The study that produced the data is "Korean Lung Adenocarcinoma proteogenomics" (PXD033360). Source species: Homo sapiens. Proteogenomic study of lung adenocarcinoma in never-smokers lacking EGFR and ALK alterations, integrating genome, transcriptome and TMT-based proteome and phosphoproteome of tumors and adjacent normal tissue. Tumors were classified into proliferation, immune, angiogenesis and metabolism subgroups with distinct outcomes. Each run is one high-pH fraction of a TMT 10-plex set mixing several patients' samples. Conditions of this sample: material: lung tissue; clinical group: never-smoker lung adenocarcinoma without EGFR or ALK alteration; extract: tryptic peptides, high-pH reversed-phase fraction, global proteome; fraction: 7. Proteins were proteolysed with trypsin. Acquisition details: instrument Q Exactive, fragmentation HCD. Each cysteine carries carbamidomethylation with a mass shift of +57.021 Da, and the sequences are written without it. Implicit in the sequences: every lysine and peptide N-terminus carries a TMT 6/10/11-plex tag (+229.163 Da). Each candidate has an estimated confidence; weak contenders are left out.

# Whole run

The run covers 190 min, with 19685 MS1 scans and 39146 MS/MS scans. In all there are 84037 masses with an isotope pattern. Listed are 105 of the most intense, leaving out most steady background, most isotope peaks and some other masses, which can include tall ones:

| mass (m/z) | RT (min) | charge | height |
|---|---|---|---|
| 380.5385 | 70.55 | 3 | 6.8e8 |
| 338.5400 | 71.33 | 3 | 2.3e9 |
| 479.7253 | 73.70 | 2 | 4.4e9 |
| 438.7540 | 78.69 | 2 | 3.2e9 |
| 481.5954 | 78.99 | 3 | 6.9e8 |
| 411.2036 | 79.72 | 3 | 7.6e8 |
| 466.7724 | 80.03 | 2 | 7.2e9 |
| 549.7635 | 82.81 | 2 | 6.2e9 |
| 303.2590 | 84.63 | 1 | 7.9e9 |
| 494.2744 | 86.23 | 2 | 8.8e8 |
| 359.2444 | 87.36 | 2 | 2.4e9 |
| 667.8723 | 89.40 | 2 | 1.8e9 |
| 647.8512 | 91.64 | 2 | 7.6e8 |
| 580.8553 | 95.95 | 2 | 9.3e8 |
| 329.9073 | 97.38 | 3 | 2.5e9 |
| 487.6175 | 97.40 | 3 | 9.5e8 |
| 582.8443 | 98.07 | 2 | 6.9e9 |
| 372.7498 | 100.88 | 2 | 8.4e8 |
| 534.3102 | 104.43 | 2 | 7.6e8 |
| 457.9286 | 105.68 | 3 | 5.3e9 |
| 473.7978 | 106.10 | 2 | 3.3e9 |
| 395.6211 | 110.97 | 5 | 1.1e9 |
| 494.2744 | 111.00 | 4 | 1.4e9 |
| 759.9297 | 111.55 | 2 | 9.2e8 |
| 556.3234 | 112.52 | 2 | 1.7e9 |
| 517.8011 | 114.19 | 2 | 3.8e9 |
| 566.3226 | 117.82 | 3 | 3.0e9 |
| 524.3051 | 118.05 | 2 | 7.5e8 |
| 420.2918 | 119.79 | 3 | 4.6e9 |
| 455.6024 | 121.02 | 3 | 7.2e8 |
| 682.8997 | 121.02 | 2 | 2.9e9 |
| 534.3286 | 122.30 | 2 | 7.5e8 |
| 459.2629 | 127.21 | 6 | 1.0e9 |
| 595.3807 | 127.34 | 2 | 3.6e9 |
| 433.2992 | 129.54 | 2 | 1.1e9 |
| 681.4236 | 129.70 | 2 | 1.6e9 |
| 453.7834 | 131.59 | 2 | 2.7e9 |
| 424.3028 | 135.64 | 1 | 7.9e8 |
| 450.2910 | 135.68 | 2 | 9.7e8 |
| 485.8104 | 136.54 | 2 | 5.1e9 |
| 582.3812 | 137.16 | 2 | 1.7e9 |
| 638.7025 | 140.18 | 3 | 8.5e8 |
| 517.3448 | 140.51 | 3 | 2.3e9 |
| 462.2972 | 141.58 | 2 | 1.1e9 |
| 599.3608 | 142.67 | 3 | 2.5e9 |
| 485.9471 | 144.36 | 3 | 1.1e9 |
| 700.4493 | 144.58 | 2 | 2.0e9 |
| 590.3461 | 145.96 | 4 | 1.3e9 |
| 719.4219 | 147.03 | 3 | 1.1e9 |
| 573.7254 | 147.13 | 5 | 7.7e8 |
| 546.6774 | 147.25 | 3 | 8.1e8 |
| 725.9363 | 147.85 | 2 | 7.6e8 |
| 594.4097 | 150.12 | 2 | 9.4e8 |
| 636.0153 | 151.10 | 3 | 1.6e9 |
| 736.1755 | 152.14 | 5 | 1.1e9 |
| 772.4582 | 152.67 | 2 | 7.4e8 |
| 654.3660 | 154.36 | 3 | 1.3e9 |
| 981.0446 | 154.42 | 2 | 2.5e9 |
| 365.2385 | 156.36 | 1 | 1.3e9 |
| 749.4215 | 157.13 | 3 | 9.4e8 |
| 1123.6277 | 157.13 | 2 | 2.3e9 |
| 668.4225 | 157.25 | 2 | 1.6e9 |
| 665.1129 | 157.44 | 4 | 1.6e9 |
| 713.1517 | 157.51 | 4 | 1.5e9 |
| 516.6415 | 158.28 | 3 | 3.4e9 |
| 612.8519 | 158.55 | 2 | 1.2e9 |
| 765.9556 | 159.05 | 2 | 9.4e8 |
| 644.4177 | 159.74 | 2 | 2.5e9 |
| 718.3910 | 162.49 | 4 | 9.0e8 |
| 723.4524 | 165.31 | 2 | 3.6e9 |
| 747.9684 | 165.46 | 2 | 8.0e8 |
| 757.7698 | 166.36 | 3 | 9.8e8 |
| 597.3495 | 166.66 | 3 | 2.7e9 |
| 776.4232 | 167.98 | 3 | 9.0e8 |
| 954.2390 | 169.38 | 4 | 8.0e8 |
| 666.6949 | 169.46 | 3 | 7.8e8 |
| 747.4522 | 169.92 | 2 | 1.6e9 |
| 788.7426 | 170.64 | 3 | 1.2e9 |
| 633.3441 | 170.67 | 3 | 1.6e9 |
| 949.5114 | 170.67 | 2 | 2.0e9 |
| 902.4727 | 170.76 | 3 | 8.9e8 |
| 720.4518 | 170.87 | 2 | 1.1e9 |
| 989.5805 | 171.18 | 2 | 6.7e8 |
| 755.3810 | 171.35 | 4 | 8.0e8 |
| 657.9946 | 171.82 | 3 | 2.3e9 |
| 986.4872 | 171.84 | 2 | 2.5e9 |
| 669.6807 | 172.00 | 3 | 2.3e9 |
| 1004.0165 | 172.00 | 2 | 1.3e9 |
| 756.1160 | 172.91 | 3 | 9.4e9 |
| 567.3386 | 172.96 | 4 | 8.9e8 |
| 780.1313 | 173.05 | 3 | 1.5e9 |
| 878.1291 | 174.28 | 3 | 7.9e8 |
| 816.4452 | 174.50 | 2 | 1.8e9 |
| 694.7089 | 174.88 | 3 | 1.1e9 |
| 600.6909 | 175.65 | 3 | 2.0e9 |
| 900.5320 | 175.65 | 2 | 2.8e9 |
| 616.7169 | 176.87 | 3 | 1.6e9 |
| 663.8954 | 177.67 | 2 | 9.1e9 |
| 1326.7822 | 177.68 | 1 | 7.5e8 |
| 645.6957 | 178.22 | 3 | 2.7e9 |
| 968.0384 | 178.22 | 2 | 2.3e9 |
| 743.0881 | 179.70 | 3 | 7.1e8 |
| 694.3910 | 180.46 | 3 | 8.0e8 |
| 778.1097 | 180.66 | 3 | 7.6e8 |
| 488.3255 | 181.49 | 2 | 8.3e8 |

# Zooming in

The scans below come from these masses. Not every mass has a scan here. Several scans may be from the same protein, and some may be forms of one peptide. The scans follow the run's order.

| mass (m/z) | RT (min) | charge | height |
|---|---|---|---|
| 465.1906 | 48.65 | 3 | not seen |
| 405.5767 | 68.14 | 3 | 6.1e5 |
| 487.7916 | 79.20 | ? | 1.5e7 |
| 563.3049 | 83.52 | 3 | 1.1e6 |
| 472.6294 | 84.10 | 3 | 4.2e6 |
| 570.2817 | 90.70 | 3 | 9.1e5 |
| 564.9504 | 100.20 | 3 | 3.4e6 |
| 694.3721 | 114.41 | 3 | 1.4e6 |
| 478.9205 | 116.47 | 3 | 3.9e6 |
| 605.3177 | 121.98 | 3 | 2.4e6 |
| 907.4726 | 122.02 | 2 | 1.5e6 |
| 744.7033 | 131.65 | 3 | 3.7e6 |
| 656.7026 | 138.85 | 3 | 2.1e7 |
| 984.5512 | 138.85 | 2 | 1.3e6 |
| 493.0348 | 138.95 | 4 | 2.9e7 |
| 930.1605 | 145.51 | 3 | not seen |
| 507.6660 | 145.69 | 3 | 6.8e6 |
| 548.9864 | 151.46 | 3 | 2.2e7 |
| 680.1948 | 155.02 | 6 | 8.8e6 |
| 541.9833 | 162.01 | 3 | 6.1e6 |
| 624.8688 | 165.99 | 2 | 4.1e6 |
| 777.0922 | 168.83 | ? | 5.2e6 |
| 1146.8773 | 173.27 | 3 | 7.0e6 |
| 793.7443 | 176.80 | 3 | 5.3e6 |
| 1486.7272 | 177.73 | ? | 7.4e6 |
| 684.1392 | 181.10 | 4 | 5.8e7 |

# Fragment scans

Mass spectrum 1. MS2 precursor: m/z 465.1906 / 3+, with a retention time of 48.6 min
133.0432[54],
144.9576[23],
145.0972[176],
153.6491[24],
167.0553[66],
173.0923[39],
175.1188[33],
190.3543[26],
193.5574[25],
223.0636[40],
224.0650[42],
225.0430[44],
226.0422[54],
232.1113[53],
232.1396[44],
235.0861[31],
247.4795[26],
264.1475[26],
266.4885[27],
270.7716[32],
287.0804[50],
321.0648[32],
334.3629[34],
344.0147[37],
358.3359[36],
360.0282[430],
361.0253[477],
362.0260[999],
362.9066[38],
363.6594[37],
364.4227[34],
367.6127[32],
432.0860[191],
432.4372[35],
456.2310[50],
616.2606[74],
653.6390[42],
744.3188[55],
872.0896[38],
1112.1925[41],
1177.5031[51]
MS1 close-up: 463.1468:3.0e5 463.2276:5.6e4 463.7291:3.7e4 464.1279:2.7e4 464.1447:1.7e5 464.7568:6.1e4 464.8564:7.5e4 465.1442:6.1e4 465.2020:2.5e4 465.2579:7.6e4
Putative IDs: no reliable match

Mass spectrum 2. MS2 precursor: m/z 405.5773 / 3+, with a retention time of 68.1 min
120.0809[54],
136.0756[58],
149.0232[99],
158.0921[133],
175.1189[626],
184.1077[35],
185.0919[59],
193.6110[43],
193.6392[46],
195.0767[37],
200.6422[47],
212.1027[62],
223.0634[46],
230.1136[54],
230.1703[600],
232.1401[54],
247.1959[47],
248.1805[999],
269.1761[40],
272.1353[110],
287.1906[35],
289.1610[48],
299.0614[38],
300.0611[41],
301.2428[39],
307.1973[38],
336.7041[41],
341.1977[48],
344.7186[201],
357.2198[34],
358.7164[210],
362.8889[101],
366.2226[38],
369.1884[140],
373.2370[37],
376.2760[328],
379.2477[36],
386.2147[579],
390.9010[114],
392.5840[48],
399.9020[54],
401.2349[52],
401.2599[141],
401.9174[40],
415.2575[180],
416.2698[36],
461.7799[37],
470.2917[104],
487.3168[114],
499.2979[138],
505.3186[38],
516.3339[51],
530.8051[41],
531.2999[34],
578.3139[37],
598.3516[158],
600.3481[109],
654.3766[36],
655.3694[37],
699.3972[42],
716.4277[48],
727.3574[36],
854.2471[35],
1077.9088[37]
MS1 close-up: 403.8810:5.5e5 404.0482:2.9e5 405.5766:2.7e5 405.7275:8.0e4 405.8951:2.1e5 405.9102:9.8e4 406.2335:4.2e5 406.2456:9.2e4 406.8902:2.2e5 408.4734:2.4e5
Putative IDs:
#1 RTQTLPNR: very high
Source protein: Rho GTPase-activating protein 25 (ARHGAP25, P42331)
Fragment matches:
- y1+, 175.1189
- y2+, 289.1610
- y3+, 386.2147
- y3++, 193.6110
- y4+, 499.2979
- y5+, 600.3481
- b1++, 193.6392
- b2+, 487.3168
- b4+, 716.4277
- b4++, 358.7164
- b5++, 415.2575
- y1-NH3+, 158.0921
- y2-NH3+, 272.1353
- y3-NH3+, 369.1884
- b2-NH3+, 470.2917
- b3-NH3+, 598.3516
- b4-NH3+, 699.3972
- prec-NH3+++, 399.9020
- internal-PN-CO, 184.1077
- internal-PN, 212.1027
- internal-TQ, 230.1136
- intact tag, 230.1703

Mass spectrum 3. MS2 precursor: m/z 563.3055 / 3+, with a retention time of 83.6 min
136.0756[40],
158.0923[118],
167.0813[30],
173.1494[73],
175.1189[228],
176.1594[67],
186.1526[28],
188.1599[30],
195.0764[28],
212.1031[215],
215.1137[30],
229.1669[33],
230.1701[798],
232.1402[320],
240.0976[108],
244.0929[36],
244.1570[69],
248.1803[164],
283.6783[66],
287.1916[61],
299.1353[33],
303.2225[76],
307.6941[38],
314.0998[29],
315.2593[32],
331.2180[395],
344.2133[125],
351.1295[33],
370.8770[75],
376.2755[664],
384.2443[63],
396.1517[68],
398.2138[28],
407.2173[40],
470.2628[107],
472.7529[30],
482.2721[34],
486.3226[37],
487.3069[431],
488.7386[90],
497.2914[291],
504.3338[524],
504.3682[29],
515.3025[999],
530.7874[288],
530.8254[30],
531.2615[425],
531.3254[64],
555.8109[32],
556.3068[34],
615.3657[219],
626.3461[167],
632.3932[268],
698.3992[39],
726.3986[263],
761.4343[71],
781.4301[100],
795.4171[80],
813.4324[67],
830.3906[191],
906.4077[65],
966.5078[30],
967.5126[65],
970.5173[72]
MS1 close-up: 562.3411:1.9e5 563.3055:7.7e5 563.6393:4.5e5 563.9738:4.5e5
Putative IDs:
#1 TPSPNSNEQQK: very high
Source protein: Differentially expressed in FDCP 6 homolog (DEF6, Q9H4E7)
Fragment matches:
- y1+, 376.2755
- y2+, 504.3338
- y3+, 632.3932
- y4+, 761.4343
- b1+, 331.2180
- b3+, 515.3025
- b5+, 726.3986
- b6+, 813.4324
- y2-H2O+, 486.3226
- y2-NH3++, 244.1570
- y3-NH3+, 615.3657
- y6-H2O++, 472.7529
- b3-H2O+, 497.2914
- b6-H2O+, 795.4171
- a1+, 303.2225
- a3+, 487.3069
- a5+, 698.3992
- internal-PN, 212.1031
- internal-NE, 244.0929
- internal-SPN, 299.1353
- intact tag, 230.1701

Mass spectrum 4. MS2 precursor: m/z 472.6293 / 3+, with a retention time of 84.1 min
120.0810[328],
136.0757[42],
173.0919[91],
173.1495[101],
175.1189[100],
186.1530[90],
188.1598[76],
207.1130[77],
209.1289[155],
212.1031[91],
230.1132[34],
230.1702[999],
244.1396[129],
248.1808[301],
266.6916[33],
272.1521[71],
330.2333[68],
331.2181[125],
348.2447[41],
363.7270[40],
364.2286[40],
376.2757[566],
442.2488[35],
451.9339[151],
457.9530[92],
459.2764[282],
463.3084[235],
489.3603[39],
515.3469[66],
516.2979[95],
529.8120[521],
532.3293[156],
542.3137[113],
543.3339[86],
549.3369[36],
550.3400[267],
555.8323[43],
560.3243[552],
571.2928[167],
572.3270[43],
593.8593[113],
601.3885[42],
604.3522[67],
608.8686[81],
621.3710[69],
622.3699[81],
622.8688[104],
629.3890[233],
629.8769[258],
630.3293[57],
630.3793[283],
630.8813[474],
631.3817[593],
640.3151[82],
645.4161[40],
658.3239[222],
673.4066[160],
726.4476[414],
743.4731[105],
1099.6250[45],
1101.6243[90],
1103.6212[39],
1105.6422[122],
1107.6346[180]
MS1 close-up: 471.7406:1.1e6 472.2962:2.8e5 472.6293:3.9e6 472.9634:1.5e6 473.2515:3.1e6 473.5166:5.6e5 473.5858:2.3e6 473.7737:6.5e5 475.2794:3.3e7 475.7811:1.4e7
Putative IDs:
#1 TQTLPNRK: very high
Source protein: Rho GTPase-activating protein 25 (ARHGAP25, P42331)
Fragment matches:
- y1+, 376.2757
- y2++, 266.6916
- y4+, 743.4731
- y7++, 543.3339
- b1+, 331.2181
- b2+, 459.2764
- b3+, 560.3243
- b4+, 673.4066
- y2-NH3+, 515.3469
- y3-NH3+, 629.3890
- y4-NH3+, 726.4476
- y4-NH3++, 363.7270
- b2-NH3+, 442.2488
- b3-H2O+, 542.3137
- a3+, 532.3293
- a4+, 645.4161
- intact tag, 230.1702

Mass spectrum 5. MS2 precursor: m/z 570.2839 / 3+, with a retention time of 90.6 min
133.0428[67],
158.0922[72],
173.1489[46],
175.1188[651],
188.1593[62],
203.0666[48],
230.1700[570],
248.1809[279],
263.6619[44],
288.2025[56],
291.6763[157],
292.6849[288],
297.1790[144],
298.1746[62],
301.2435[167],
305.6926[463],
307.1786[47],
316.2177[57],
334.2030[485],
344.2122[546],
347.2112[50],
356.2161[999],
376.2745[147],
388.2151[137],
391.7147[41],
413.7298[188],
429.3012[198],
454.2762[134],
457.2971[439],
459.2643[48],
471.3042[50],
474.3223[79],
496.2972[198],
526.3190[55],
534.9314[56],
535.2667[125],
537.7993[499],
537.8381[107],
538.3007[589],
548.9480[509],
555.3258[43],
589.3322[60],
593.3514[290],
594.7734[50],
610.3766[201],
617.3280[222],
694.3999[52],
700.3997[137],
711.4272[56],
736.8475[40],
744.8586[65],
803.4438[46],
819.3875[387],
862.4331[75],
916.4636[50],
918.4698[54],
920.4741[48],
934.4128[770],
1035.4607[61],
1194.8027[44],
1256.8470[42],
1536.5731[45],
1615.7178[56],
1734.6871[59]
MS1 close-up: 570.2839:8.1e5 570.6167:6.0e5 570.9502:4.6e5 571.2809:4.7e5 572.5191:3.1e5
Putative IDs:
#1 NLCSDDTPM[Oxidation]VRR: high
Source protein: Serine/threonine-protein phosphatase 2A 65 kDa regulatory subunit A alpha isoform (PPP2R1A, P30153)
Fragment matches:
- y1+, 175.1188
- y6++, 388.2151
- b1+, 344.2122
- b2+, 457.2971
- b3+, 617.3280
- b5+, 819.3875
- b6+, 934.4128
- b7+, 1035.4607
- y1-NH3+, 158.0922
- y5-CH4SO+, 610.3766
- y6-CH4SO+, 711.4272
- y6-CH4SO++, 356.2161
- a1+, 316.2177
- a2+, 429.3012
- a3+, 589.3322
- prec-CH4SO+++, 548.9480
- immonium C(cam), 133.0428
- intact tag, 230.1700

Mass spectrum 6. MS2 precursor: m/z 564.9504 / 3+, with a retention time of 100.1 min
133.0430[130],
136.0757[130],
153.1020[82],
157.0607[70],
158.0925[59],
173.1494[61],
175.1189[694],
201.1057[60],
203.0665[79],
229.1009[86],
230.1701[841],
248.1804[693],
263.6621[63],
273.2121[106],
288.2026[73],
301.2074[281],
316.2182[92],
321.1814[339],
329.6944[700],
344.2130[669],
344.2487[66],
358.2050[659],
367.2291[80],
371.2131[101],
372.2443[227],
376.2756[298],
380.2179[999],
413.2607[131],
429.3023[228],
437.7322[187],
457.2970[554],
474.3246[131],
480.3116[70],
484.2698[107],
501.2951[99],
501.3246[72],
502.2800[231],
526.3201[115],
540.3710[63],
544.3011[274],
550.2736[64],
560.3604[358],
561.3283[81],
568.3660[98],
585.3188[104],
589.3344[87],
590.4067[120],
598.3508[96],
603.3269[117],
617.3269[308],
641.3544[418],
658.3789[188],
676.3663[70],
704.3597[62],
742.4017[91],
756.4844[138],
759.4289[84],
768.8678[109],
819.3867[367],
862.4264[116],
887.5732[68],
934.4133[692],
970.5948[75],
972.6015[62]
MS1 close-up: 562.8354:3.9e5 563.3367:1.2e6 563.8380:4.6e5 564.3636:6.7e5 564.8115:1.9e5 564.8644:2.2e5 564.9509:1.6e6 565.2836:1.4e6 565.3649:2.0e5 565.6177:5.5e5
Compared with scan 5, the neutral mass is about 16.00 Da lighter. Recurring here: scan 5's b1+, b2+, b3+, b5+, b6+ and y1+. Shifted by that mass, divided by the ion's charge: scan 5's y6++ to 380.2179.
Putative IDs:
#1 NLCSDDTPMVRR: very high
Source protein: Serine/threonine-protein phosphatase 2A 65 kDa regulatory subunit A alpha isoform (PPP2R1A, P30153)
Fragment matches:
- y1+, 175.1189
- y4+, 561.3283
- y5+, 658.3789
- y5++, 329.6944
- y6+, 759.4289
- y6++, 380.2179
- y7++, 437.7322
- b1+, 344.2130
- b2+, 457.2970
- b3+, 617.3269
- b4+, 704.3597
- b5+, 819.3867
- b6+, 934.4133
- y1-NH3+, 158.0925
- y3-NH3+, 413.2607
- y4-NH3+, 544.3011
- y5-NH3+, 641.3544
- y5-NH3++, 321.1814
- y6-NH3+, 742.4017
- y6-H2O++, 371.2131
- a1+, 316.2182
- a2+, 429.3023
- a3+, 589.3344
- a4+, 676.3663
- internal-PM-CO, 201.1057
- internal-SD, 203.0665
- internal-PM, 229.1009
- internal-PMVR, 484.2698
- immonium C(cam), 133.0430
- intact tag, 230.1701

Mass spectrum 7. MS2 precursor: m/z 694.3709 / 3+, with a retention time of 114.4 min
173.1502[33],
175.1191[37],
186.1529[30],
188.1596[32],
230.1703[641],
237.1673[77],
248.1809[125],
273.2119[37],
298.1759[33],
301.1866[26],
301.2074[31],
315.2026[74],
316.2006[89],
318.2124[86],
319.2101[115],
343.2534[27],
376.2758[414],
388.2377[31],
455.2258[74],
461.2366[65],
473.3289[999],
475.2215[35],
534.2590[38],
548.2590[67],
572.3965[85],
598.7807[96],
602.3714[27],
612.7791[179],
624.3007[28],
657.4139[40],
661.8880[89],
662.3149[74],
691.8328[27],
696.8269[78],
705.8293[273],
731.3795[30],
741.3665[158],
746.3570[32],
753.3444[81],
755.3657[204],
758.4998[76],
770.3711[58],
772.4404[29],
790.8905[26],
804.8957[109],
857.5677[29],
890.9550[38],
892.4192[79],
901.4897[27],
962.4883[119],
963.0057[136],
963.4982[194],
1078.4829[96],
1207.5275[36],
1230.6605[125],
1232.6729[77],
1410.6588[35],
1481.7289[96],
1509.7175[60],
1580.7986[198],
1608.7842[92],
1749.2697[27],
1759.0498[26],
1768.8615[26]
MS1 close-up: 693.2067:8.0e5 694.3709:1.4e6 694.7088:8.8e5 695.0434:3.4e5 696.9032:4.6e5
Putative IDs:
#1 ACYERGEEVSVVPK: high
Source protein: Zinc finger FYVE domain-containing protein 1 (ZFYVE1, Q9HBF4)
Fragment matches:
- y1+, 376.2758
- y2+, 473.3289
- y2++, 237.1673
- y3+, 572.3965
- y5+, 758.4998
- y6+, 857.5677
- y13++, 890.9550
- b1+, 301.2074
- b2+, 461.2366
- b3+, 624.3007
- b4+, 753.3444
- b5++, 455.2258
- b7++, 548.2590
- b8++, 612.7791
- b9++, 662.3149
- b10+, 1410.6588
- b10++, 705.8293
- b11+, 1509.7175
- b11++, 755.3657
- b12+, 1608.7842
- b12++, 804.8957
- b5-NH3+, 892.4192
- b6-NH3++, 475.2215
- b7-NH3+, 1078.4829
- b8-NH3+, 1207.5275
- b10-H2O++, 696.8269
- b11-H2O++, 746.3570
- a1+, 273.2119
- a11+, 1481.7289
- a12+, 1580.7986
- intact tag, 230.1703

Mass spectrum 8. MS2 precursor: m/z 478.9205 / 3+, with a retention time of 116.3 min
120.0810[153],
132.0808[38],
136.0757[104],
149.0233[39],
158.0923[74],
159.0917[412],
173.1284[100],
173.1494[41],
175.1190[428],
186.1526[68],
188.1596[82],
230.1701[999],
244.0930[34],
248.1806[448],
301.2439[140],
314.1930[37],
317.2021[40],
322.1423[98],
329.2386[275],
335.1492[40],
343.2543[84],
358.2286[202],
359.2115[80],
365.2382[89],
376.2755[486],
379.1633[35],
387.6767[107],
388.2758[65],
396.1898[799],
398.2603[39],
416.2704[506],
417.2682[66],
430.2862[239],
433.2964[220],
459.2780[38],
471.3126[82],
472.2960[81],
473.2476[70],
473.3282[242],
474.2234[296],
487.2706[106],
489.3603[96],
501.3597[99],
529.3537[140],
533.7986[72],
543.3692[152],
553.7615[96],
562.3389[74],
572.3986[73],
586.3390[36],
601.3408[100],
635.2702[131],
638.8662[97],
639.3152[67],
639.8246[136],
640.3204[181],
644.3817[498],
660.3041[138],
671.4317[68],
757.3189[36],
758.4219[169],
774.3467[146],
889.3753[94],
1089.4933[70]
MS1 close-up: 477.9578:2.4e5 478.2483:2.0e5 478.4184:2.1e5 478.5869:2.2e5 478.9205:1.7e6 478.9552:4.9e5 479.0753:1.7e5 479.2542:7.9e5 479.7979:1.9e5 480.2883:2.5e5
Putative IDs:
#1 VSIDNWCRR: very high
Source protein: Amyloid beta precursor like protein 2 (APLP2, Q06481)
Fragment matches:
- y1+, 175.1190
- y5++, 396.1898
- y8++, 553.7615
- b1+, 329.2386
- b2+, 416.2704
- b3+, 529.3537
- b4+, 644.3817
- b5+, 758.4219
- y1-NH3+, 158.0923
- y2-NH3+, 314.1930
- y3-NH3+, 474.2234
- y4-NH3+, 660.3041
- y5-NH3+, 774.3467
- y5-NH3++, 387.6767
- y6-NH3+, 889.3753
- y8-NH3+, 1089.4933
- b2-H2O+, 398.2603
- a1+, 301.2439
- a2+, 388.2758
- a3+, 501.3597
- prec-NH3+++, 473.2476
- immonium W, 159.0917
- intact tag, 230.1701

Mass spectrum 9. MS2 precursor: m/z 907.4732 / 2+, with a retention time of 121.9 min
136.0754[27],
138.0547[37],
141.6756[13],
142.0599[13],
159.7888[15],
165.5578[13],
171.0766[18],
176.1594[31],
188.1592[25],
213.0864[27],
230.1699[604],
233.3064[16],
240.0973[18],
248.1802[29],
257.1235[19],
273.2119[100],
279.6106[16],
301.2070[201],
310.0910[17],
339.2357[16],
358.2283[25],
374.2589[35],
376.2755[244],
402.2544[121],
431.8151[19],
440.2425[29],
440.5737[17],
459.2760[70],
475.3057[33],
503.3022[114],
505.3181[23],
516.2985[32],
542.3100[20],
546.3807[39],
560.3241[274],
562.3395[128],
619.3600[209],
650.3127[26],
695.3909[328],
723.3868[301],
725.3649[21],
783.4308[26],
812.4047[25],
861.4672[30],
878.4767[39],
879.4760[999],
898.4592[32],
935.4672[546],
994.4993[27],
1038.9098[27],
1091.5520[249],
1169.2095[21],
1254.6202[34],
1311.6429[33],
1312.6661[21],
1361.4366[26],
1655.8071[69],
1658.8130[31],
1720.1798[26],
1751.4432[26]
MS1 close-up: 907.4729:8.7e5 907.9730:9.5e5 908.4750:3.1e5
Putative IDs:
#1 ATTGYPDPYGGEK: very high
Source protein: Epiplakin (EPPK1, P58107)
Fragment matches:
- y1+, 376.2755
- y2+, 505.3181
- y3+, 562.3395
- y4+, 619.3600
- y6+, 879.4760
- y6++, 440.2425
- y7+, 994.4993
- y8+, 1091.5520
- y9+, 1254.6202
- y10+, 1311.6429
- b1+, 301.2070
- b2+, 402.2544
- b3+, 503.3022
- b4+, 560.3241
- b5+, 723.3868
- b7+, 935.4672
- y6-H2O+, 861.4672
- b4-H2O+, 542.3100
- a1+, 273.2119
- a2+, 374.2589
- a3+, 475.3057
- a5+, 695.3909
- prec-H2O++, 898.4592
- internal-PD, 213.0864
- immonium Y, 136.0754
- intact tag, 230.1699

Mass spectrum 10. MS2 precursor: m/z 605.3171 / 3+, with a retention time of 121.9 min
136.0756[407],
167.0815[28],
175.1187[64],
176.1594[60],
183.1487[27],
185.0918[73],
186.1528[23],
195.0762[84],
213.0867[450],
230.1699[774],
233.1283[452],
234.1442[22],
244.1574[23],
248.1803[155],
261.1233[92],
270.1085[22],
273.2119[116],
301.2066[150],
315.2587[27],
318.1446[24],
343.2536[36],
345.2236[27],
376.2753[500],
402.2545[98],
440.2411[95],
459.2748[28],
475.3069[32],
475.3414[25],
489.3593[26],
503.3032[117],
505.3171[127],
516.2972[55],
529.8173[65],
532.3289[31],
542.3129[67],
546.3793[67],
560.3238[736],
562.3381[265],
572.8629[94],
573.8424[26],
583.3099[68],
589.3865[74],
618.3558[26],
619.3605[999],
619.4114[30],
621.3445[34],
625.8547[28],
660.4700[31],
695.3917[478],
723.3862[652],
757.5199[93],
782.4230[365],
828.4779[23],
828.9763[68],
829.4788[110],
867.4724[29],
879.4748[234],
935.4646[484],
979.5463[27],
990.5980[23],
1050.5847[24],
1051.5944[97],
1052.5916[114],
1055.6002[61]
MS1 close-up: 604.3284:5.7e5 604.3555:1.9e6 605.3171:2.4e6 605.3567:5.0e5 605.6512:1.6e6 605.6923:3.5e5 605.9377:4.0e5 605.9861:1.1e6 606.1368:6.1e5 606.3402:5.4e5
Same neutral mass as scan 9, at another charge and at about the same time. Shared peaks include that scan's b5+, b7+, y1+, y2+, y3+, y4+, y6+ and y6++.
Putative IDs:
#1 ATTGYPDPYGGEK: very high
Source protein: Epiplakin (EPPK1, P58107)
Fragment matches:
- y1+, 376.2753
- y2+, 505.3171
- y3+, 562.3381
- y4+, 619.3605
- y5+, 782.4230
- y6+, 879.4748
- y6++, 440.2411
- b1+, 301.2066
- b2+, 402.2545
- b3+, 503.3032
- b4+, 560.3238
- b5+, 723.3862
- b7+, 935.4646
- y2-H2O++, 244.1574
- b4-H2O+, 542.3129
- a1+, 273.2119
- a3+, 475.3069
- a4+, 532.3289
- a5+, 695.3917
- internal-PD-CO, 185.0918
- internal-PD, 213.0867
- internal-YP-CO, 233.1283
- internal-YP, 261.1233
- internal-GYP, 318.1446
- immonium Y, 136.0756
- intact tag, 230.1699

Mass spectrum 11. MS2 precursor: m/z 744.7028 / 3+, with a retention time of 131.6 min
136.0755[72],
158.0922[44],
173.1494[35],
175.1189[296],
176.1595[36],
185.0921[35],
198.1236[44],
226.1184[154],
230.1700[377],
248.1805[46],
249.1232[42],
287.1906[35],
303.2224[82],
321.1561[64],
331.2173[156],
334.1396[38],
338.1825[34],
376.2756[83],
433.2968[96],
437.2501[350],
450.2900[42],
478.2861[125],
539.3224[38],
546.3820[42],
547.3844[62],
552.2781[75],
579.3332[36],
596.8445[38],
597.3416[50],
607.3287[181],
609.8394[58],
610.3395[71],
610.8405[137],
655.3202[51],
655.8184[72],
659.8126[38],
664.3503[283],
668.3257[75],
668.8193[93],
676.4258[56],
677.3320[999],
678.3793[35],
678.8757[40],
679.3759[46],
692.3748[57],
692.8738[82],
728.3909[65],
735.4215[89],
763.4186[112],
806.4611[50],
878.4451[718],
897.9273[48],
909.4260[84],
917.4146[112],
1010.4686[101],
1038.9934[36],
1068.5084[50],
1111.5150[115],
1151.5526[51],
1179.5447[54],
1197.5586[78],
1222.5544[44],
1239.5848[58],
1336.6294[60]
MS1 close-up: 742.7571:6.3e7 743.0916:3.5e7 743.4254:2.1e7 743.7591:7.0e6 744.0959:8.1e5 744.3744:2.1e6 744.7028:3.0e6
Putative IDs:
#1 TFEGVDPQTTSMRDVYR selected as M+1: very high
Source protein: Rab GDP dissociation inhibitor alpha (GDI1, P31150)
Fragment matches:
- y1+, 175.1189
- y2+, 338.1825
- y3+, 437.2501
- y4+, 552.2781
- y11++, 677.3320
- b1+, 331.2173
- b2+, 478.2861
- b3+, 607.3287
- b4+, 664.3503
- b5+, 763.4186
- b6+, 878.4451
- b14++, 897.9273
- y1-NH3+, 158.0922
- y2-NH3+, 321.1561
- y7-NH3+, 909.4260
- y8-NH3+, 1010.4686
- y9-NH3+, 1111.5150
- y10-NH3+, 1239.5848
- y11-NH3+, 1336.6294
- y11-H2O++, 668.3257
- y11-NH3++, 668.8193
- a1+, 303.2224
- a2+, 450.2900
- a3+, 579.3332
- a5+, 735.4215
- internal-PQ-CO, 198.1236
- internal-PQ, 226.1184
- internal-FEG, 334.1396
- immonium Y, 136.0755
- intact tag, 230.1700

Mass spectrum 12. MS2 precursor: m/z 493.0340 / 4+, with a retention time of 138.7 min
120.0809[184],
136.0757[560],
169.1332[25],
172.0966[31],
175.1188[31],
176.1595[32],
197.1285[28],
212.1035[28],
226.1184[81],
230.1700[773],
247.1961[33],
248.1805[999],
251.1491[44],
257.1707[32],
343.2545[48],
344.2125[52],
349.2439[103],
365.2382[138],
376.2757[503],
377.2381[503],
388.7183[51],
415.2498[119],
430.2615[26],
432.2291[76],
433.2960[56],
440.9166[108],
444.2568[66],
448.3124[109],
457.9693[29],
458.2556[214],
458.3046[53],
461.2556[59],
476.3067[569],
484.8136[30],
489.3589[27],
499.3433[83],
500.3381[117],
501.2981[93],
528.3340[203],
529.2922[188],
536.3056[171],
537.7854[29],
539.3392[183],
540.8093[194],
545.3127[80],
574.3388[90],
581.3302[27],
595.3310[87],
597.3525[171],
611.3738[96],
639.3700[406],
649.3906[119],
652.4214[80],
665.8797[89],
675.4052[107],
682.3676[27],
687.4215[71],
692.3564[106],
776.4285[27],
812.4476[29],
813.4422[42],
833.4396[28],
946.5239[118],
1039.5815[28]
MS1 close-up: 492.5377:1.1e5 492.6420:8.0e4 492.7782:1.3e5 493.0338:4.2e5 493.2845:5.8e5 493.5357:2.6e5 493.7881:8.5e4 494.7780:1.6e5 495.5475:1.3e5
Putative IDs:
#1 NNAYLAQSPQLYK selected as M+1: high
Source protein: Aspartate--tRNA ligase, cytoplasmic (DARS1, P14868)
Fragment matches:
- y1+, 376.2757
- y2+, 539.3392
- y3+, 652.4214
- b1+, 344.2125
- b2+, 458.2556
- b3+, 529.2922
- b4+, 692.3564
- a2+, 430.2615
- a3+, 501.2981
- immonium Y, 136.0757
- intact tag, 230.1700

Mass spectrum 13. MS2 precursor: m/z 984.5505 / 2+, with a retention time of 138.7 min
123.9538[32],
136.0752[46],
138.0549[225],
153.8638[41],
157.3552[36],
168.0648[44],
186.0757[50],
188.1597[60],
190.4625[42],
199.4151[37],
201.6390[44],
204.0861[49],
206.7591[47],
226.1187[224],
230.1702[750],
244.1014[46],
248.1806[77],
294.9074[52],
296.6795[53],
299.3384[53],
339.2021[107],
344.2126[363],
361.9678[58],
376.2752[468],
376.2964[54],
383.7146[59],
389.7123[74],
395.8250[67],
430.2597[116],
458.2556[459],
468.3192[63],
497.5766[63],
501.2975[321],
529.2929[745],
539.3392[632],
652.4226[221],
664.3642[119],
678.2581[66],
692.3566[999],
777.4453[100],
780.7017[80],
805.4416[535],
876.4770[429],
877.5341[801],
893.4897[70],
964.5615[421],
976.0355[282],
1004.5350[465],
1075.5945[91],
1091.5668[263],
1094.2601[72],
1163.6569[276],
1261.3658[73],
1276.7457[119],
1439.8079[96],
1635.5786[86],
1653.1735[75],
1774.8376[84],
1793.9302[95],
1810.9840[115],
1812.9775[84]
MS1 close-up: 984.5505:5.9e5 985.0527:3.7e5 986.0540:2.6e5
Putative IDs:
#1 NNAYLAQSPQLYK: very high
Source protein: Aspartate--tRNA ligase, cytoplasmic (DARS1, P14868)
Fragment matches:
- y1+, 376.2752
- y2+, 539.3392
- y3+, 652.4226
- y5+, 877.5341
- y6+, 964.5615
- y8+, 1163.6569
- y9+, 1276.7457
- y10+, 1439.8079
- b1+, 344.2126
- b2+, 458.2556
- b3+, 529.2929
- b4+, 692.3566
- b5+, 805.4416
- b6+, 876.4770
- b7+, 1004.5350
- b8+, 1091.5668
- y7-NH3+, 1075.5945
- a2+, 430.2597
- a3+, 501.2975
- a4+, 664.3642
- a5+, 777.4453
- prec-NH3++, 976.0355
- internal-PQ, 226.1187
- internal-PQL, 339.2021
- immonium Y, 136.0752
- intact tag, 230.1702

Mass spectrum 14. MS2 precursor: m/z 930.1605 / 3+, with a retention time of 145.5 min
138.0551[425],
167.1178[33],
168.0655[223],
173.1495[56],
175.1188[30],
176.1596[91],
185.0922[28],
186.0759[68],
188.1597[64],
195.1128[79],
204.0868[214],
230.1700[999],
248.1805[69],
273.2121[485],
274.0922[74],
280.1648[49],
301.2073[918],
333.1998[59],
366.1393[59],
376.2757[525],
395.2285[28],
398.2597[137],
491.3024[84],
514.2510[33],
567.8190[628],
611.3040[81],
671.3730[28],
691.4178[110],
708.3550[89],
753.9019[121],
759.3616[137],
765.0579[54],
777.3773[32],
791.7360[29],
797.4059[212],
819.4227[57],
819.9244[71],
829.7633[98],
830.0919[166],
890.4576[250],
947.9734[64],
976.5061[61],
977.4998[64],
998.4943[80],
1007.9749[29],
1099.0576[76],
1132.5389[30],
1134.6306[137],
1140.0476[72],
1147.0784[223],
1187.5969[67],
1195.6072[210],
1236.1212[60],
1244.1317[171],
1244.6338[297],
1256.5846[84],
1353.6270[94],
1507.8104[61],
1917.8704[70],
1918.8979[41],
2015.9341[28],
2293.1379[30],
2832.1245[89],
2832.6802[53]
Putative IDs:
#1 APPPSLTDCIGTVDSRAESIDK selected as M+1: very high
Source protein: Charged multivesicular body protein 5 (CHMP5, Q9NZZ3)
Fragment matches:
- y1+, 376.2757
- y2+, 491.3024
- y4+, 691.4178
- y8+, 1134.6306
- y8++, 567.8190
- y12++, 753.9019
- y14++, 890.4576
- y15++, 947.9734
- y16++, 998.4943
- y19+, 2293.1379
- y19++, 1147.0784
- y19+++, 765.0579
- y20++, 1195.6072
- y20+++, 797.4059
- y21++, 1244.1317
- y21+++, 829.7633
- b1+, 301.2073
- b2+, 398.2597
- a1+, 273.2121
- internal-PP-CO, 167.1178
- internal-PS, 185.0922
- internal-PP, 195.1128
- internal-PPSL, 395.2285
- internal-PSLTD, 514.2510
- internal-PPSLTD, 611.3040
- intact tag, 230.1700
- y21+++ isotope, 830.0919
- y21++ isotope, 1244.6338

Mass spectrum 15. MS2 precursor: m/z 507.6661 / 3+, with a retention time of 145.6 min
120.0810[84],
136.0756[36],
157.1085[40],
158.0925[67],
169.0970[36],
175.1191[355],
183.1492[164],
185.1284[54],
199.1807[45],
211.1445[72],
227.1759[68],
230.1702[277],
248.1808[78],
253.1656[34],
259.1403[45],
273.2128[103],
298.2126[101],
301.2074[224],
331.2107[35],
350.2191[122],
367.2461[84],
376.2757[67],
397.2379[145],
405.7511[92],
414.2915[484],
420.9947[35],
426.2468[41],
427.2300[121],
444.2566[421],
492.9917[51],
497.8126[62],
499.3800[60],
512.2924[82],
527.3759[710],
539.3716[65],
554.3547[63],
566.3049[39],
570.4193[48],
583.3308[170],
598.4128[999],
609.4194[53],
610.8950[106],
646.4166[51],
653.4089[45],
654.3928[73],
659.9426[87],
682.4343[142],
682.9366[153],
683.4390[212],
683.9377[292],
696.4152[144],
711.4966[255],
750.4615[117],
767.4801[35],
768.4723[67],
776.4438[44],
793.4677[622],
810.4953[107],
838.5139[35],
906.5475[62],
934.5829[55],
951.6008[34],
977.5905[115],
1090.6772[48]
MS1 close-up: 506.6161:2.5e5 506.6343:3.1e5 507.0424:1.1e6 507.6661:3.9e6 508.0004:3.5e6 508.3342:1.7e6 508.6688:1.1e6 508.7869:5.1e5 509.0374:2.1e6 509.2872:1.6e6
Putative IDs:
#1 ALLALPIRPATR: very high
Source protein: Retrotransposon Gag-like protein 8C (RTL8C, A6ZKI3)
Fragment matches:
- y1+, 175.1191
- y4+, 444.2566
- y7+, 810.4953
- y7++, 405.7511
- y9++, 497.8126
- y10++, 554.3547
- y11++, 610.8950
- b1+, 301.2074
- b2+, 414.2915
- b3+, 527.3759
- b4+, 598.4128
- b5+, 711.4966
- b8++, 539.3716
- y1-H2O+, 157.1085
- y1-NH3+, 158.0925
- y2-NH3+, 259.1403
- y4-H2O+, 426.2468
- y4-NH3+, 427.2300
- y5-NH3+, 583.3308
- y6-NH3+, 696.4152
- y7-NH3+, 793.4677
- y7-NH3++, 397.2379
- y8-NH3+, 906.5475
- y9-NH3+, 977.5905
- y10-NH3+, 1090.6772
- a1+, 273.2128
- a3+, 499.3800
- a4+, 570.4193
- internal-PA, 169.0970
- internal-LP-CO, 183.1492
- internal-LA, 185.1284
- internal-LL-CO, 199.1807
- internal-LP, 211.1445
- internal-LL, 227.1759
- internal-LLA, 298.2126
- internal-PIR, 367.2461
- intact tag, 230.1702

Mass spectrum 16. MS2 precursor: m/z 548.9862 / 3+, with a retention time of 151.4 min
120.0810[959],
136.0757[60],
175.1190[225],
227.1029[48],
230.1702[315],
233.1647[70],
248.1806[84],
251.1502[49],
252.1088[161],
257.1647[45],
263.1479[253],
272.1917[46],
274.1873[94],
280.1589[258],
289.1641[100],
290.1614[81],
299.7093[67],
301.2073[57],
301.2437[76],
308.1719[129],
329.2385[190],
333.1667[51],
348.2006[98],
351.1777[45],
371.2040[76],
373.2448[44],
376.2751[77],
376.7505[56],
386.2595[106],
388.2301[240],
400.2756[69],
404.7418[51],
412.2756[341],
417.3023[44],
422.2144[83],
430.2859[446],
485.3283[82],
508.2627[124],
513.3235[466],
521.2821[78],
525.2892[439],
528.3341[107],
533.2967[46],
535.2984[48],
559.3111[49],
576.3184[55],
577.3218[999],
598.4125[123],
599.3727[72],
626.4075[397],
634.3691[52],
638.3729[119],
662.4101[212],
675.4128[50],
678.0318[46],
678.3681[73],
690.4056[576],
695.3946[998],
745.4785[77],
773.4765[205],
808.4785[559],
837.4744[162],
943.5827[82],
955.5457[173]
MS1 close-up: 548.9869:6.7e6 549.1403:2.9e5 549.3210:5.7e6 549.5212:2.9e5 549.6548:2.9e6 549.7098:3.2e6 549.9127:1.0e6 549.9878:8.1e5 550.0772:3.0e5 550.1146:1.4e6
Putative IDs:
#1 VTM[Oxidation]LFLGLHNVR: very high
Source protein: Aspartate--tRNA ligase, cytoplasmic (DARS1, P14868)
Fragment matches:
- y1+, 175.1190
- y2+, 274.1873
- y3+, 388.2301
- y4+, 525.2892
- y4++, 263.1479
- y5+, 638.3729
- y6+, 695.3946
- y6++, 348.2006
- y7+, 808.4785
- y7++, 404.7418
- y8+, 955.5457
- b1+, 329.2385
- b2+, 430.2859
- b3+, 577.3218
- b4+, 690.4056
- b5+, 837.4744
- y3-NH3+, 371.2040
- y4-NH3+, 508.2627
- y6-NH3+, 678.3681
- b2-H2O+, 412.2756
- b3-CH4SO+, 513.3235
- b3-H2O+, 559.3111
- b4-CH4SO+, 626.4075
- b5-CH4SO+, 773.4765
- b7-CH4SO+, 943.5827
- a1+, 301.2437
- a4+, 662.4101
- internal-LH, 251.1502
- internal-HN, 252.1088
- internal-GLH, 308.1719
- internal-HNV, 351.1777
- internal-GLHN, 422.2144
- internal-M[Oxidation]LFL, 521.2821
- immonium F, 120.0810
- intact tag, 230.1702

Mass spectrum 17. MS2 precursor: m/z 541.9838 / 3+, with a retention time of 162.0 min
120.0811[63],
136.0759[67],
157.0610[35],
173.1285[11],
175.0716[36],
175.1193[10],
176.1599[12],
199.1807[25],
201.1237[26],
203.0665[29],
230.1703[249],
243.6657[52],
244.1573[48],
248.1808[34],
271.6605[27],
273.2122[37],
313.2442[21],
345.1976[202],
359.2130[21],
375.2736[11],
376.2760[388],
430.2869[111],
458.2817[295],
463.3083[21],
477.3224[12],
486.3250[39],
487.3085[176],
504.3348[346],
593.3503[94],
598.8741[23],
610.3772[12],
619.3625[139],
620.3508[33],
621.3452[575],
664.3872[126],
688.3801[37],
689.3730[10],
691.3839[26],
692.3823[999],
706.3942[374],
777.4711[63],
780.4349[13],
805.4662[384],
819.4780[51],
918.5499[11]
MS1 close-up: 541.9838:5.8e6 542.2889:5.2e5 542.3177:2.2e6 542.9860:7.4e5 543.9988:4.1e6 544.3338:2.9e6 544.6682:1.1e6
Putative IDs:
#1 DIYALISDQK: very high
Source protein: Epiplakin (EPPK1, P58107)
Fragment matches:
- y1+, 376.2760
- y2+, 504.3348
- y3+, 619.3625
- y4+, 706.3942
- y5+, 819.4780
- b1+, 345.1976
- b2+, 458.2817
- b3+, 621.3452
- b4+, 692.3823
- b5+, 805.4662
- b6+, 918.5499
- y2-H2O+, 486.3250
- y2-NH3+, 487.3085
- y2-NH3++, 244.1573
- y4-H2O+, 688.3801
- y4-NH3+, 689.3730
- a2+, 430.2869
- a3+, 593.3503
- a4+, 664.3872
- a5+, 777.4711
- internal-IS-CO, 173.1285
- internal-SD-CO, 175.0716
- internal-IS, 201.1237
- internal-SD, 203.0665
- immonium Y, 136.0759
- intact tag, 230.1703

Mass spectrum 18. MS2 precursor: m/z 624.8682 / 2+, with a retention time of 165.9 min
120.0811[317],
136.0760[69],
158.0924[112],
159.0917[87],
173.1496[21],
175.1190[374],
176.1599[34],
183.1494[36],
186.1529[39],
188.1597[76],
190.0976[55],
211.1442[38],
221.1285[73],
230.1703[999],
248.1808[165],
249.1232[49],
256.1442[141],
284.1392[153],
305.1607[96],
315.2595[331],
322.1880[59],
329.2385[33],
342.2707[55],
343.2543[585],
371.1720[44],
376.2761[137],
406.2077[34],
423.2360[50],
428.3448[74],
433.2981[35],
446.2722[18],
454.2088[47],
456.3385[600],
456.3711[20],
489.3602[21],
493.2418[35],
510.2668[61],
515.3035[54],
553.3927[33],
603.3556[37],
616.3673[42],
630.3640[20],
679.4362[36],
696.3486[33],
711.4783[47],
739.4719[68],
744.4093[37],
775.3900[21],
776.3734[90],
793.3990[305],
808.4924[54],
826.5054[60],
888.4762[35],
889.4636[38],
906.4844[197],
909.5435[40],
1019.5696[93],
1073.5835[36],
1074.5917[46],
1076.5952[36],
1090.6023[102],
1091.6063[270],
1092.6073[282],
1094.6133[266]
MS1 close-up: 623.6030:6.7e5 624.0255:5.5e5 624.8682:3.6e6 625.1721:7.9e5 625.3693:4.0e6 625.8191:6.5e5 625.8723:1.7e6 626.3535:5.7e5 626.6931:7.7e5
Putative IDs:
#1 ILPWSTFR: very high
Source protein: DNA-directed RNA polymerase II subunit RPB1 (POLR2A, P24928)
Fragment matches:
- y1+, 175.1190
- y2+, 322.1880
- y3+, 423.2360
- y4+, 510.2668
- y5+, 696.3486
- y6+, 793.3990
- y7+, 906.4844
- b1+, 343.2543
- b2+, 456.3385
- b3+, 553.3927
- b4+, 739.4719
- b5+, 826.5054
- y1-NH3+, 158.0924
- y2-NH3+, 305.1607
- y3-NH3+, 406.2077
- y4-NH3+, 493.2418
- y6-H2O+, 775.3900
- y6-NH3+, 776.3734
- y7-H2O+, 888.4762
- y7-NH3+, 889.4636
- b5-H2O+, 808.4924
- b6-H2O+, 909.5435
- a1+, 315.2595
- a2+, 428.3448
- a4+, 711.4783
- internal-LP-CO, 183.1494
- internal-LP, 211.1442
- internal-TF-CO, 221.1285
- internal-TF, 249.1232
- internal-PW-CO, 256.1442
- internal-PW, 284.1392
- internal-PWS, 371.1720
- immonium F, 120.0811
- immonium W, 159.0917
- intact tag, 230.1703

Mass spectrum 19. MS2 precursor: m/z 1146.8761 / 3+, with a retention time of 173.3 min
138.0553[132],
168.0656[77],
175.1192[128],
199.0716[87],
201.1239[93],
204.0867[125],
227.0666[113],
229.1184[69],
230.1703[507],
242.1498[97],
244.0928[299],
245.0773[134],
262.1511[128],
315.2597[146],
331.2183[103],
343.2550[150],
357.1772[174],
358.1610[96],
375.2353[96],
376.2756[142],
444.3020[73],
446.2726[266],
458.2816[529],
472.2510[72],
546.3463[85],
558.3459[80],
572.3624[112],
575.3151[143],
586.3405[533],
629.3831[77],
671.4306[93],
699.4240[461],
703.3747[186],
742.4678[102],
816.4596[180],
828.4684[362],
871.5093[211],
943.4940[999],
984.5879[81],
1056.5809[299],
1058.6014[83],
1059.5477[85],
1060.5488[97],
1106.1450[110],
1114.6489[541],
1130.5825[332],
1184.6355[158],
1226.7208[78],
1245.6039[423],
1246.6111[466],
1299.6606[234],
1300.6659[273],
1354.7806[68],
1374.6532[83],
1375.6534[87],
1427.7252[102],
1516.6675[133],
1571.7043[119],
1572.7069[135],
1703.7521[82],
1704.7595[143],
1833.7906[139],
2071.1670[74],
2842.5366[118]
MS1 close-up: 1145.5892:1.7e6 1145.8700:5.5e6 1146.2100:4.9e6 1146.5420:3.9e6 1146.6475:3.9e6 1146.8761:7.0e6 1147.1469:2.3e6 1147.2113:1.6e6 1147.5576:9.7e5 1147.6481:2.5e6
Putative IDs:
#1 IDQIEDLQDQLEDM[Oxidation]MEDANEIQEALSR selected as M+2: low
#2 IDQIEDLQDQLEDMM[Oxidation]EDANEIQEALSR selected as M+2: low
Source protein: Charged multivesicular body protein 5 (CHMP5, Q9NZZ3)
Fragment matches under the best match:
- y1+, 175.1192
- y2+, 262.1511
- y3+, 375.2353
- y4+, 446.2726
- y5+, 575.3151
- y6+, 703.3747
- y7+, 816.4596
- y9+, 1059.5477
- y10+, 1130.5825
- y11+, 1245.6039
- y12+, 1374.6532
- b1+, 343.2550
- b2+, 458.2816
- b3+, 586.3405
- b4+, 699.4240
- b5+, 828.4684
- b6+, 943.4940
- b7+, 1056.5809
- b8+, 1184.6355
- b9+, 1299.6606
- b10+, 1427.7252
- y15-CH4SO+, 1703.7521
- a1+, 315.2597
- a3+, 558.3459
- a4+, 671.4306
- internal-LS, 201.1239
- internal-ED-H2O, 227.0666
- internal-DL, 229.1184
- internal-QI, 242.1498
- internal-DQ, 244.0928
- internal-ED, 245.0773
- internal-DQI, 357.1772
- internal-IED, 358.1610
- intact tag, 230.1703
- y9+ isotope, 1060.5488
- y11+ isotope, 1246.6111
- b9+ isotope, 1300.6659
- y12+ isotope, 1375.6534
- y15-CH4SO+ isotope, 1704.7595

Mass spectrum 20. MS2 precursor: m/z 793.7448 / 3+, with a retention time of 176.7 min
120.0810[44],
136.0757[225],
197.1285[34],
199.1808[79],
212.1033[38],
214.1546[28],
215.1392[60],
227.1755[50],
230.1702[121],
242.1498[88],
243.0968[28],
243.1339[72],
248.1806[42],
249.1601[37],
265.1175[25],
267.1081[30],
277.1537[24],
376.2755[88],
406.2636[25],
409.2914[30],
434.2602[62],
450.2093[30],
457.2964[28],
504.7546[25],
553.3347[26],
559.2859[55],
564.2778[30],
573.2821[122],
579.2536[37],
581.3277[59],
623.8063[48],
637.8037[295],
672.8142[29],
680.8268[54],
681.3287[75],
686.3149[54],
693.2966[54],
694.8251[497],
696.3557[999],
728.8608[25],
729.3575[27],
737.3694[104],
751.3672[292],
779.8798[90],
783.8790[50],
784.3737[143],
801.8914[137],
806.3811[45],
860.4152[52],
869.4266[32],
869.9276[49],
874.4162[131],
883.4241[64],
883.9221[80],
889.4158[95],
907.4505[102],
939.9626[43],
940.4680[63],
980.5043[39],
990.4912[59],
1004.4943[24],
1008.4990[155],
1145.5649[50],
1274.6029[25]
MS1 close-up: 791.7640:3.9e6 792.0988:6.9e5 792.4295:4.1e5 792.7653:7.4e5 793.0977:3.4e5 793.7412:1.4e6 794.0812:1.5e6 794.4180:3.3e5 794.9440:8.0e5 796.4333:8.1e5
Putative IDs:
#1 GFFDPNTHENLTYLQLLQ: very high
Source protein: Epiplakin (EPPK1, P58107)
Fragment matches:
- b2+, 434.2602
- b3+, 581.3277
- b4+, 696.3557
- b6+, 907.4505
- b7+, 1008.4990
- b8+, 1145.5649
- b8++, 573.2821
- b9+, 1274.6029
- b9++, 637.8037
- b10++, 694.8251
- b11++, 751.3672
- b12++, 801.8914
- b13++, 883.4241
- b14++, 939.9626
- y2-H2O+, 242.1498
- y2-NH3+, 243.1339
- b7-H2O+, 990.4912
- b8-H2O++, 564.2778
- b10-NH3++, 686.3149
- b13-H2O++, 874.4162
- a2+, 406.2636
- a3+, 553.3347
- a7+, 980.5043
- internal-LT-H2O, 197.1285
- internal-LL-CO, 199.1808
- internal-PN, 212.1033
- internal-LT, 215.1392
- internal-LL, 227.1755
- internal-YL-CO, 249.1601
- internal-TY, 265.1175
- internal-HE, 267.1081
- internal-YL, 277.1537
- internal-PNTH, 450.2093
- internal-PNTHE, 579.2536
- internal-PNTHEN, 693.2966
- immonium F, 120.0810
- immonium Y, 136.0757
- intact tag, 230.1702
- b13++ isotope, 883.9221
- b14++ isotope, 940.4680

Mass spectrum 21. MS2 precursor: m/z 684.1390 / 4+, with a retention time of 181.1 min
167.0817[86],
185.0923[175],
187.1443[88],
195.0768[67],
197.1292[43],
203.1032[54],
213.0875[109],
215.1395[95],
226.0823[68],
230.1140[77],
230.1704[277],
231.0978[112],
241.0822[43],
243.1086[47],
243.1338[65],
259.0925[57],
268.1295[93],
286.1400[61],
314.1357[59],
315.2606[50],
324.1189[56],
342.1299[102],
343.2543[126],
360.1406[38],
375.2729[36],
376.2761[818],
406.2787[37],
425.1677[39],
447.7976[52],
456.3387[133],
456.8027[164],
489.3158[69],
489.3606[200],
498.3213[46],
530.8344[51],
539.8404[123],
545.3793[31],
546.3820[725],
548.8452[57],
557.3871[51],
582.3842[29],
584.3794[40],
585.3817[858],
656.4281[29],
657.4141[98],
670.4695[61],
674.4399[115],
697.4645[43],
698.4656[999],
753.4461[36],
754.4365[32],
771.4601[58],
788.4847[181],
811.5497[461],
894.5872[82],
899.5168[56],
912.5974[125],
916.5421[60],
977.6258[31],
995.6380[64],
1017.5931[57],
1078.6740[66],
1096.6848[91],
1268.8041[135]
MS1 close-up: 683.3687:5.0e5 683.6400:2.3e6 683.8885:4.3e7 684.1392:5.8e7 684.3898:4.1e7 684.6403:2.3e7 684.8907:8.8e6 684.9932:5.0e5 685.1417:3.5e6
Putative IDs:
#1 LLEIITTTIEETETQNQGIK selected as M+1: very high
Source protein: Epiplakin (EPPK1, P58107)
Fragment matches:
- y1+, 376.2761
- y2+, 489.3606
- y3+, 546.3820
- y4+, 674.4399
- y5+, 788.4847
- y6+, 916.5421
- y7+, 1017.5931
- b1+, 343.2543
- b2+, 456.3387
- b3+, 585.3817
- b4+, 698.4656
- b5+, 811.5497
- b6+, 912.5974
- y4-H2O+, 656.4281
- y4-NH3+, 657.4141
- y5-NH3+, 771.4601
- y6-NH3+, 899.5168
- b6-H2O+, 894.5872
- b7-H2O+, 995.6380
- b8-H2O+, 1096.6848
- a1+, 315.2606
- a3+, 557.3871
- a4+, 670.4695
- internal-TT-H2O, 185.0923
- internal-IT-CO, 187.1443
- internal-IT-H2O, 197.1292
- internal-TT, 203.1032
- internal-ET-H2O, 213.0875
- internal-IT, 215.1395
- internal-TQ, 230.1140
- internal-ET, 231.0978
- internal-EE-H2O, 241.0822
- internal-QN, 243.1086
- internal-LE, 243.1338
- internal-EE, 259.0925
- internal-EET-H2O, 342.1299
- internal-EET, 360.1406
- intact tag, 230.1704

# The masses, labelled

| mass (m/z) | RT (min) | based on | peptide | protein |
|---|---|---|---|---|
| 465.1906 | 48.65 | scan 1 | no label | - |
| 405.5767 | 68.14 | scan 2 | RTQTLPNR | ARHGAP25 |
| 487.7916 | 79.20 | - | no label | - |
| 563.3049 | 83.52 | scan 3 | TPSPNSNEQQK | DEF6 |
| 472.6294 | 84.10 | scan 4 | TQTLPNRK | ARHGAP25 |
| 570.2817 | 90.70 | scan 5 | NLCSDDTPM[Oxidation]VRR | PPP2R1A |
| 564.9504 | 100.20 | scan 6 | NLCSDDTPMVRR | PPP2R1A |
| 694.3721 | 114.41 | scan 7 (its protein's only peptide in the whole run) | ACYERGEEVSVVPK | ZFYVE1 (rests on one peptide) |
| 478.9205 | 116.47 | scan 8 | VSIDNWCRR | APLP2 |
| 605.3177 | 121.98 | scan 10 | ATTGYPDPYGGEK | EPPK1 |
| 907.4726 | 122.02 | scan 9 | ATTGYPDPYGGEK | EPPK1 |
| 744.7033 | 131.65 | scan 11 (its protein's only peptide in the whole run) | TFEGVDPQTTSMRDVYR selected as M+1 | GDI1 (rests on one peptide) |
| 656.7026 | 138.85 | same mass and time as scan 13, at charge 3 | NNAYLAQSPQLYK | DARS1 |
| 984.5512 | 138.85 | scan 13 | NNAYLAQSPQLYK | DARS1 |
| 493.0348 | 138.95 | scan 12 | NNAYLAQSPQLYK selected as M+1 | DARS1 |
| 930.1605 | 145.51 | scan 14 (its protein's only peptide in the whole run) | APPPSLTDCIGTVDSRAESIDK selected as M+1 | CHMP5 (rests on one peptide) |
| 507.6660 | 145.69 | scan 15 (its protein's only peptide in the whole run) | ALLALPIRPATR | RTL8C (rests on one peptide) |
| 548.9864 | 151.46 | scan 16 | VTM[Oxidation]LFLGLHNVR | DARS1 |
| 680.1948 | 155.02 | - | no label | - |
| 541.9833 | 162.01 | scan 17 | DIYALISDQK | EPPK1 |
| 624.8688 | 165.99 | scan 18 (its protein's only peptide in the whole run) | ILPWSTFR | POLR2A (rests on one peptide) |
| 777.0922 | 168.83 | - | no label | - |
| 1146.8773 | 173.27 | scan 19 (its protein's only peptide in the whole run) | IDQIEDLQDQLEDM[Oxidation]MEDANEIQEALSR selected as M+2 (site uncertain) | CHMP5 (rests on one peptide) |
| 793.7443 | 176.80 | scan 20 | GFFDPNTHENLTYLQLLQ | EPPK1 |
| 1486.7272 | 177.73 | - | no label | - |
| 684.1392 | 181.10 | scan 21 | LLEIITTTIEETETQNQGIK selected as M+1 | EPPK1 |

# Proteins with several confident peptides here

- Scans 2 and 4: 2 peptides of Rho GTPase-activating protein 25 (ARHGAP25, P42331). These scans cover residues 439-447 of its 645 residues.
- Scans 9, 10, 17, 20 and 21: 4 peptides of Epiplakin (EPPK1, P58107). These scans cover residues 118-130, 1827-1846, 2039-2048 and 5053-5070 of its 5088 residues.
- Scans 12, 13 and 16: 2 peptides of Aspartate--tRNA ligase, cytoplasmic (DARS1, P14868). These scans cover residues 242-254 and 476-487 of its 501 residues.
- Scans 14 and 19: 2 peptides of Charged multivesicular body protein 5 (CHMP5, Q9NZZ3). These scans cover residues 12-33 and 125-151 of its 219 residues.